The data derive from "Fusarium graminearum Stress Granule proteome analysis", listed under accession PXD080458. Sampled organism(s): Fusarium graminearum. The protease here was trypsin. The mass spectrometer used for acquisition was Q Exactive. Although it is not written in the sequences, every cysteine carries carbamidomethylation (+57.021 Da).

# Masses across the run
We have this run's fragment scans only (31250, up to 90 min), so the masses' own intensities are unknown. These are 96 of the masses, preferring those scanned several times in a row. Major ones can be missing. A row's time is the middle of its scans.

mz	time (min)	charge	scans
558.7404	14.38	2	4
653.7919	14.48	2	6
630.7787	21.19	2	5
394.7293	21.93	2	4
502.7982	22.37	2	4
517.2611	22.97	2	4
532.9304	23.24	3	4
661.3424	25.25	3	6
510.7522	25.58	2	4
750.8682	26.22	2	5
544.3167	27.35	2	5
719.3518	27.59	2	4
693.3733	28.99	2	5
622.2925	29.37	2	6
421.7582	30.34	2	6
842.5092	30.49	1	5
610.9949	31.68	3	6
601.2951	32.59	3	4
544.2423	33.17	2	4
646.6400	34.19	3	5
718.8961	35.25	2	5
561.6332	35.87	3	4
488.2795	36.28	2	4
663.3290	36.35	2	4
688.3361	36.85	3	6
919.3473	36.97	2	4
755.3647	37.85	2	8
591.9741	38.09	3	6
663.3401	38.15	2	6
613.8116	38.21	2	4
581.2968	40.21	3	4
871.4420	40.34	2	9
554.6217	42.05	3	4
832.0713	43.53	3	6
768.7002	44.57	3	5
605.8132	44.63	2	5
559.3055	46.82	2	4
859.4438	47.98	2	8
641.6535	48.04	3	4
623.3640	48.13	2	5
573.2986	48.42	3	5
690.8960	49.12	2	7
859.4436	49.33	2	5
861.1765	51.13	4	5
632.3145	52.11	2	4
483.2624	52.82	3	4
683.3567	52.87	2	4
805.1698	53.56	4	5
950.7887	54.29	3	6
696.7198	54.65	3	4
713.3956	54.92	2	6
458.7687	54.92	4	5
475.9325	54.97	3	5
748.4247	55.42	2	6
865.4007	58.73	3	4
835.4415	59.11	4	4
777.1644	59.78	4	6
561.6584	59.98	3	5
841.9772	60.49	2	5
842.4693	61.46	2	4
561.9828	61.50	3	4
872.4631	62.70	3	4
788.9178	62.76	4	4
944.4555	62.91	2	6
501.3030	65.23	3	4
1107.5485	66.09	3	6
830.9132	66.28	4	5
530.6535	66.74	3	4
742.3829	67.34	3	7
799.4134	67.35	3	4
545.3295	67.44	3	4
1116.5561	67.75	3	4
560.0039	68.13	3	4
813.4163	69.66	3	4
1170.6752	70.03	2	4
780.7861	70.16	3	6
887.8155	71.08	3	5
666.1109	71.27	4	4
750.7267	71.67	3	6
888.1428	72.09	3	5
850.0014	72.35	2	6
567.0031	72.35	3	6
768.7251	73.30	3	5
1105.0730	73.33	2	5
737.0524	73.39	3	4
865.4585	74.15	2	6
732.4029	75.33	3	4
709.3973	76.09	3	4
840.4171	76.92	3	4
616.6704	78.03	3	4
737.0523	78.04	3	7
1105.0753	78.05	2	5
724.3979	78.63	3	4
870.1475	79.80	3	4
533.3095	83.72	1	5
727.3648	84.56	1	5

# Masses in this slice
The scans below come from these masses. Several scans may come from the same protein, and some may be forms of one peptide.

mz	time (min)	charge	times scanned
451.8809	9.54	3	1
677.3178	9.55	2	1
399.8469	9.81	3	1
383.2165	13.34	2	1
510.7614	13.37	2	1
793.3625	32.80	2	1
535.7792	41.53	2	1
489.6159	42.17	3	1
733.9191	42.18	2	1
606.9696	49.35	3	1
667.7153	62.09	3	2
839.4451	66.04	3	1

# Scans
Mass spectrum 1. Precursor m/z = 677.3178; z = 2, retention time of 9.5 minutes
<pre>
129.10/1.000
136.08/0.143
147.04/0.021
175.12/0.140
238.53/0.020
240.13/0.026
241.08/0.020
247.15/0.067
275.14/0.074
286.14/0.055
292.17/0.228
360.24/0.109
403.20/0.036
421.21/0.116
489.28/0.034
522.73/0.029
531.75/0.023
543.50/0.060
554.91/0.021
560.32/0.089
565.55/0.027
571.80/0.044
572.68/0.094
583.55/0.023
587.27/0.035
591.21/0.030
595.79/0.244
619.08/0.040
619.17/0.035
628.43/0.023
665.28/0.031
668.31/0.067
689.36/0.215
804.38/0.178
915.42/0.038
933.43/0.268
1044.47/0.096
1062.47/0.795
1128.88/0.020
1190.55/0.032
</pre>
Top hit: YKEEDEAEGKR
Conf.: almost certain
Annotated peaks:
- 175.12: y1+
- 360.24: y3+
- 489.28: y4+
- 560.32: y5+
- 689.36: y6+
- 804.38: y7+
- 933.43: y8+
- 1062.47: y9+
- 531.75: y9++
- 595.79: y10++
- 292.17: b2+
- 421.21: b3+
- 665.28: b5+
- 915.42: y8-H2O+
- 1044.47: y9-H2O+
- 522.73: y9-H2O++
- 587.27: y10-NH3++
- 275.14: b2-NH3+
- 403.20: b3-H2O+
- 668.31: p-H2O++
- 136.08: Y immonium

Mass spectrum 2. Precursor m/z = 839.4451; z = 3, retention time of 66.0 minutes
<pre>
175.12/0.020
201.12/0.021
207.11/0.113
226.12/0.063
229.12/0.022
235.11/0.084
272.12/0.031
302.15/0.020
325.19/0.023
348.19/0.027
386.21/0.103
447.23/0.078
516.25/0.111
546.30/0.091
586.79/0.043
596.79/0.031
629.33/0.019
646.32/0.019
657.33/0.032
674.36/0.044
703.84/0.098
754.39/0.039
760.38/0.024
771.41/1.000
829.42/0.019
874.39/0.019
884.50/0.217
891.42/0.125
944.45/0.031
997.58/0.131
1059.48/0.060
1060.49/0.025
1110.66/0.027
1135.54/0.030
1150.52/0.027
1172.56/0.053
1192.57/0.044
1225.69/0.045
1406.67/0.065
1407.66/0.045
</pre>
Top hit: SFLDDKNAPFGVDLLLPQVGGSAR
Conf.: almost certain
Annotated peaks:
- 175.12: y1+
- 447.23: y5+
- 546.30: y6+
- 674.36: y7+
- 771.41: y8+
- 386.21: y8++
- 884.50: y9+
- 997.58: y10+
- 1110.66: y11+
- 1225.69: y12+
- 235.11: b2+
- 348.19: b3+
- 891.42: b8+
- 1135.54: b10+
- 1192.57: b11+
- 596.79: b11++
- 646.32: b12++
- 1406.67: b13+
- 703.84: b13++
- 760.38: b14++
- 754.39: y8-NH3+
- 874.39: b8-NH3+
- 207.11: a2+
- 201.12: int LD-CO
- 226.12: int PQ
- 229.12: int LD
- 272.12: int GVD
- 302.15: int PFG
- 325.19: int PQV
- 516.25: int PFGVD
- 629.33: int PFGVDL

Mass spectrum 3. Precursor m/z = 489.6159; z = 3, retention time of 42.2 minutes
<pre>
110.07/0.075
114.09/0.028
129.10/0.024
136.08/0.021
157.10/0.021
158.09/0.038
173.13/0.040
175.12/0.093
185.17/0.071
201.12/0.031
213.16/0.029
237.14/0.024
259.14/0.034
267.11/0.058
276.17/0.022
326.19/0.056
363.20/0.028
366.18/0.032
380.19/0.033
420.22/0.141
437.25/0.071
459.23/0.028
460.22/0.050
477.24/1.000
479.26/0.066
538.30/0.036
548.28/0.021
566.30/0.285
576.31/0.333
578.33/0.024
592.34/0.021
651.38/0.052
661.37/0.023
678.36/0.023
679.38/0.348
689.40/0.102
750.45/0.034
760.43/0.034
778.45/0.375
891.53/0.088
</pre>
Top hit: SLVHEIVLVGGSTR
Conf.: almost certain
Annotated peaks:
- 175.12: y1+
- 276.17: y2+
- 363.20: y3+
- 420.22: y4+
- 477.24: y5+
- 576.31: y6+
- 689.40: y7+
- 201.12: b2+
- 437.25: b4+
- 566.30: b5+
- 679.38: b6+
- 778.45: b7+
- 891.53: b8+
- 158.09: y1-NH3+
- 259.14: y2-NH3+
- 459.23: y5-H2O+
- 460.22: y5-NH3+
- 548.28: b5-H2O+
- 661.37: b6-H2O+
- 760.43: b7-H2O+
- 173.13: a2+
- 538.30: a5+
- 651.38: a6+
- 750.45: a7+
- 129.10: int VG-CO
- 157.10: int VG
- 185.17: int LV-CO
- 213.16: int LV
- 237.14: int VH
- 267.11: int HE
- 366.18: int VHE
- 380.19: int HEI
- 479.26: int LVHE
- 110.07: H immonium

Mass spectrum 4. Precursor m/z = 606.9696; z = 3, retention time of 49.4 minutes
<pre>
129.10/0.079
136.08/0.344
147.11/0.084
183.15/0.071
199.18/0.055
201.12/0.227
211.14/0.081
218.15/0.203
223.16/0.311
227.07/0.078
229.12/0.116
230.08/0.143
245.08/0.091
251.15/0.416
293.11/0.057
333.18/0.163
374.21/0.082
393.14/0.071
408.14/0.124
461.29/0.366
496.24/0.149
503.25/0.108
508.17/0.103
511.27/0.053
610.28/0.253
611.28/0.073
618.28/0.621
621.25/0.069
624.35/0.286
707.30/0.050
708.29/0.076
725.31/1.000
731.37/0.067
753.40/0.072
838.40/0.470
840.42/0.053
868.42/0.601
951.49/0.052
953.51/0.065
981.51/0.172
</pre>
Top hit: unidentified

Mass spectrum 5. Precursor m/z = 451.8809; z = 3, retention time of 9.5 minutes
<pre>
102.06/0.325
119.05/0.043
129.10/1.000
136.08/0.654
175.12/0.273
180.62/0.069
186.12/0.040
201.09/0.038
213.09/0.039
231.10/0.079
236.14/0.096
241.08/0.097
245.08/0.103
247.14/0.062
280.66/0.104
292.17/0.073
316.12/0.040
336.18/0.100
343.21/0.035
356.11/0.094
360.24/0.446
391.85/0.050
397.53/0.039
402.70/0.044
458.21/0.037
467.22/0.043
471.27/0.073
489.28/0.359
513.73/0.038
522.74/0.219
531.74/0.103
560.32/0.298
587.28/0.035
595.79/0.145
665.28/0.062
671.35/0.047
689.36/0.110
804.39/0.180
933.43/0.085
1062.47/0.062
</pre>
The same neutral mass as scan 1, in a different charge state and at about the same time. Recurring here: that scan's y4+, y5+, y6+, y7+, y8+, y9+, y9++ and y10++.
Top hit: YKEEDEAEGKR
Conf.: almost certain
Annotated peaks:
- 175.12: y1+
- 360.24: y3+
- 180.62: y3++
- 489.28: y4+
- 560.32: y5+
- 280.66: y5++
- 689.36: y6+
- 804.39: y7+
- 402.70: y7++
- 933.43: y8+
- 467.22: y8++
- 1062.47: y9+
- 531.74: y9++
- 595.79: y10++
- 397.53: y10+++
- 292.17: b2+
- 665.28: b5+
- 343.21: y3-NH3+
- 471.27: y4-H2O+
- 236.14: y4-H2O++
- 671.35: y6-H2O+
- 336.18: y6-H2O++
- 458.21: y8-H2O++
- 522.74: y9-H2O++
- 587.28: y10-NH3++
- 186.12: int GK
- 201.09: int EA
- 245.08: int ED
- 316.12: int DEA
- 102.06: E immonium
- 136.08: Y immonium

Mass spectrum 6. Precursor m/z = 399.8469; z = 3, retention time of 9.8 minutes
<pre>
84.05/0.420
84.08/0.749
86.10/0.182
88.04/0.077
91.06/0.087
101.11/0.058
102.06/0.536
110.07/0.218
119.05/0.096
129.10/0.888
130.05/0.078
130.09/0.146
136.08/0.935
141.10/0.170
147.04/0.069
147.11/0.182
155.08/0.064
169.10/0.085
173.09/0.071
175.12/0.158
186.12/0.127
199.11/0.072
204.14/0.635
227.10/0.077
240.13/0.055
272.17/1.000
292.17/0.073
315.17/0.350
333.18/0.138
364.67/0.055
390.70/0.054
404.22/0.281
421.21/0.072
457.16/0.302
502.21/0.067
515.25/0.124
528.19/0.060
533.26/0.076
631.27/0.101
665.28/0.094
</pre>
Compared with scan 5, the neutral mass is about 156.10 Da lighter. Shared peaks include that scan's b2+ and b5+. Moved by the same mass: that scan's y3+ to 204.14 (y2+ here), y4+ to 333.18 (y3+ here), y5+ to 404.22 (y4+ here), y6+ to 533.26 (y5+ here).
Top hit: YKEEDEAEGK
Conf.: almost certain
Annotated peaks:
- 147.11: y1+
- 204.14: y2+
- 333.18: y3+
- 404.22: y4+
- 533.26: y5+
- 292.17: b2+
- 421.21: b3+
- 665.28: b5+
- 129.10: y1-H2O+
- 130.09: y1-NH3+
- 186.12: y2-H2O+
- 315.17: y3-H2O+
- 515.25: y5-H2O+
- 631.27: y6-NH3+
- 84.05: E-H2O immonium
- 84.08: K-NH3 immonium
- 88.04: D immonium
- 101.11: K immonium
- 102.06: E immonium
- 136.08: Y immonium

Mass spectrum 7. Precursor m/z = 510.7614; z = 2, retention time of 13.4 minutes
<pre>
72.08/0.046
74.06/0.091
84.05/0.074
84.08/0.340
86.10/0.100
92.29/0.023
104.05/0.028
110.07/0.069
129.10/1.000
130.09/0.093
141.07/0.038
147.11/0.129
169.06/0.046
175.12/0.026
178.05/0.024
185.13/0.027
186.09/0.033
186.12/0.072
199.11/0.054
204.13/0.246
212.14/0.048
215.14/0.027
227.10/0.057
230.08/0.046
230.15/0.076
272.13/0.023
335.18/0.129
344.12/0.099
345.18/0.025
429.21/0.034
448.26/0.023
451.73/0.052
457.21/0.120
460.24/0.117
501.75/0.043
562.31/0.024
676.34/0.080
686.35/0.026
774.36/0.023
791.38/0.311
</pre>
Top hit: TKDNNLMGK
Conf.: almost certain
Annotated peaks:
- 147.11: y1+
- 204.13: y2+
- 335.18: y3+
- 448.26: y4+
- 676.34: y6+
- 791.38: y7+
- 460.24: y8++
- 230.15: b2+
- 345.18: b3+
- 686.35: b6+
- 129.10: y1-H2O+
- 130.09: y1-NH3+
- 186.12: y2-H2O+
- 451.73: y8-NH3++
- 212.14: b2-H2O+
- 74.06: a1+
- 230.08: int DN
- 344.12: int DNN
- 457.21: int DNNL
- 84.08: K-NH3 immonium
- 86.10: L/I immonium
- 104.05: M immonium

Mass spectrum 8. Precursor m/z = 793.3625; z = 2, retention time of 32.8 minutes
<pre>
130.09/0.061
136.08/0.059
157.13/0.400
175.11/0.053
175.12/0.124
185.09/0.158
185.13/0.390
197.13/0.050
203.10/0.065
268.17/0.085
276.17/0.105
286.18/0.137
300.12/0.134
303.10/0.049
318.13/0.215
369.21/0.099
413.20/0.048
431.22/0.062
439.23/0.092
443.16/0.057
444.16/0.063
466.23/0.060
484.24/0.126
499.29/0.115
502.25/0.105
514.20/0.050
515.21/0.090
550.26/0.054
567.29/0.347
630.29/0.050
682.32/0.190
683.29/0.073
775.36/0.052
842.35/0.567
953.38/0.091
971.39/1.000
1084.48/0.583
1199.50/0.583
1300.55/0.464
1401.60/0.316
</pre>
Top hit: ALTTDIECDQYTR
Conf.: almost certain
Annotated peaks:
- 175.12: y1+
- 276.17: y2+
- 439.23: y3+
- 567.29: y4+
- 682.32: y5+
- 842.35: y6+
- 971.39: y7+
- 1084.48: y8+
- 1199.50: y9+
- 1300.55: y10+
- 1401.60: y11+
- 185.13: b2+
- 286.18: b3+
- 502.25: b5+
- 550.26: y4-NH3+
- 953.38: y7-H2O+
- 268.17: b3-H2O+
- 369.21: b4-H2O+
- 484.24: b5-H2O+
- 157.13: a2+
- 175.11: int TT-CO
- 185.09: int TT-H2O
- 203.10: int TT
- 300.12: int TTD-H2O
- 318.13: int TTD
- 431.22: int LTTD
- 136.08: Y immonium

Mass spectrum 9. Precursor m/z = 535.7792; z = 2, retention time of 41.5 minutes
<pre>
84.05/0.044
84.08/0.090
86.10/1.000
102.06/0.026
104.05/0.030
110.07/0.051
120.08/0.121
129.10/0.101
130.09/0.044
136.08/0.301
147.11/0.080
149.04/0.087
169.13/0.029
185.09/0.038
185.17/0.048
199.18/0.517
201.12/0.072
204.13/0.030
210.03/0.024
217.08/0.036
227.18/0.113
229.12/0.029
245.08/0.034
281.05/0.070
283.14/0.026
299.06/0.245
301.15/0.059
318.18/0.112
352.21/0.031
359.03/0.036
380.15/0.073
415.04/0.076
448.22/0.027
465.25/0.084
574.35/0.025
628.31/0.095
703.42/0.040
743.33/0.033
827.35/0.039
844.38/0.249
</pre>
Top hit: LITDYFNGK
Conf.: almost certain
Annotated peaks:
- 147.11: y1+
- 204.13: y2+
- 318.18: y3+
- 465.25: y4+
- 628.31: y5+
- 743.33: y6+
- 844.38: y7+
- 227.18: b2+
- 129.10: y1-H2O+
- 130.09: y1-NH3+
- 301.15: y3-NH3+
- 448.22: y4-NH3+
- 827.35: y7-NH3+
- 199.18: a2+
- 217.08: int TD
- 380.15: int TDY
- 84.08: K-NH3 immonium
- 86.10: L/I immonium
- 120.08: F immonium
- 136.08: Y immonium

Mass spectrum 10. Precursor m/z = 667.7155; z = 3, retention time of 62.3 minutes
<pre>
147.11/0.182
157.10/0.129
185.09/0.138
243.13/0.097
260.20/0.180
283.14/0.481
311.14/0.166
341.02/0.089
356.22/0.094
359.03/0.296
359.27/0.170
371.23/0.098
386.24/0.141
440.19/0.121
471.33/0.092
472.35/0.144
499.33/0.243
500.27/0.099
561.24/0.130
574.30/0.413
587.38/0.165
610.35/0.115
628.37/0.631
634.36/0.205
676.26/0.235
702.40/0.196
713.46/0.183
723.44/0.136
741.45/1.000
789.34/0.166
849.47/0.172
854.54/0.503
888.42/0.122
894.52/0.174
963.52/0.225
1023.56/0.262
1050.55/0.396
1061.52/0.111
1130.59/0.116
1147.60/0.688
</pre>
Top hit: no confident match

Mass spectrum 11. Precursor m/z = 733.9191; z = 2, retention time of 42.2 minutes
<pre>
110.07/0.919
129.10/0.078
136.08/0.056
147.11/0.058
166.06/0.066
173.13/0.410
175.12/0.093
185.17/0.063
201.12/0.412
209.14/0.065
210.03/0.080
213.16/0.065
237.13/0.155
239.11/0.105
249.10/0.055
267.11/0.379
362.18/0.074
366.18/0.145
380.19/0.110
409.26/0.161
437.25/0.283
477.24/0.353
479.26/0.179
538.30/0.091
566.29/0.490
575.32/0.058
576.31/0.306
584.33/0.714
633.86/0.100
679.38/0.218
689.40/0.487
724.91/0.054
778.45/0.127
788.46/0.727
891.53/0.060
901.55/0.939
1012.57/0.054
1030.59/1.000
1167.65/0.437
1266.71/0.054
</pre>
Same neutral mass as scan 3, in a different charge state and at about the same time. Shared peaks include scan 3's b5+, b6+, b7+, b8+, y1+, y5+, y6+ and y7+.
Top hit: SLVHEIVLVGGSTR
Conf.: almost certain
Annotated peaks:
- 175.12: y1+
- 477.24: y5+
- 576.31: y6+
- 689.40: y7+
- 788.46: y8+
- 901.55: y9+
- 1030.59: y10+
- 1167.65: y11+
- 584.33: y11++
- 1266.71: y12+
- 633.86: y12++
- 201.12: b2+
- 437.25: b4+
- 566.29: b5+
- 679.38: b6+
- 778.45: b7+
- 891.53: b8+
- 1012.57: y10-H2O+
- 575.32: y11-H2O++
- 173.13: a2+
- 409.26: a4+
- 538.30: a5+
- 724.91: p-H2O++
- 185.17: int LV-CO
- 209.14: int VH-CO
- 213.16: int LV
- 237.13: int VH
- 239.11: int HE-CO
- 249.10: int HE-H2O
- 267.11: int HE
- 362.18: int HEI-H2O
- 366.18: int VHE
- 380.19: int HEI
- 479.26: int LVHE
- 110.07: H immonium

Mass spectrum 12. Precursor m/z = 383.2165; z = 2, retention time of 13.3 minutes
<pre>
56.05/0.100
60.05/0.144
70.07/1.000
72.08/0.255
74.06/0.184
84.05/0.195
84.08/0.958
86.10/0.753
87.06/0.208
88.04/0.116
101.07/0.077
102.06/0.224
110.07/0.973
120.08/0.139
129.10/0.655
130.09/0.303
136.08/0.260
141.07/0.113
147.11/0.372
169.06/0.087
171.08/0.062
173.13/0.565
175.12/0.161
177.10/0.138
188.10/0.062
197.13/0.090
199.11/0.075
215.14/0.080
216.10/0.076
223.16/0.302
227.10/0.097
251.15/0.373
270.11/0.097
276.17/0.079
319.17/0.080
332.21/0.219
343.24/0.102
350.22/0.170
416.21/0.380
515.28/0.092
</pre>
Top hit: HLVPGDK
Conf.: highly likely
Annotated peaks:
- 147.11: y1+
- 416.21: y4+
- 515.28: y5+
- 251.15: b2+
- 350.22: b3+
- 129.10: y1-H2O+
- 130.09: y1-NH3+
- 332.21: b3-H2O+
- 223.16: a2+
- 197.13: int VP
- 270.11: int PGD
- 70.07: P immonium
- 72.08: V immonium
- 84.08: K-NH3 immonium
- 86.10: L/I immonium
- 88.04: D immonium
- 110.07: H immonium

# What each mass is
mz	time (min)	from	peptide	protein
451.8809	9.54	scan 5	YKEEDEAEGKR	Uncharacterized protein (A0A2H3HNI4)
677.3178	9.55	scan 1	YKEEDEAEGKR	Uncharacterized protein (A0A2H3HNI4)
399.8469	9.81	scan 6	YKEEDEAEGK	Uncharacterized protein (A0A2H3HNI4)
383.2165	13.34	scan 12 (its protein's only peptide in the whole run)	HLVPGDK	Zn(2)-C6 fungal-type domain-containing protein (A0A9N8RQ81) (rests on one peptide)
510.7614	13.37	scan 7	TKDNNLMGK	Uncharacterized protein (A0A2H3HNI4)
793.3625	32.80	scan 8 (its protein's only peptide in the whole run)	ALTTDIECDQYTR	Uncharacterized protein (A0A9N8NJ63) (rests on one peptide)
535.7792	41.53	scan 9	LITDYFNGK	Uncharacterized protein (A0A2H3HNI4)
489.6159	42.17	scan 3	SLVHEIVLVGGSTR	Uncharacterized protein (A0A2H3HNI4)
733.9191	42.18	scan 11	SLVHEIVLVGGSTR	Uncharacterized protein (A0A2H3HNI4)
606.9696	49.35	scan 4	not assigned	-
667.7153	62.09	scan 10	not assigned	-
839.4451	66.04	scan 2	SFLDDKNAPFGVDLLLPQVGGSAR	Uncharacterized protein (A0A4E9EJ25)

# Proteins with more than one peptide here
- Scans 1, 3, 5, 6, 7, 9 and 11: 5 peptides of Uncharacterized protein (FUG_LOCUS258077, A0A2H3HNI4, Gibberella zeae). These scans cover residues 327-340, 347-355, 449-457 and 524-534 of its 653 residues.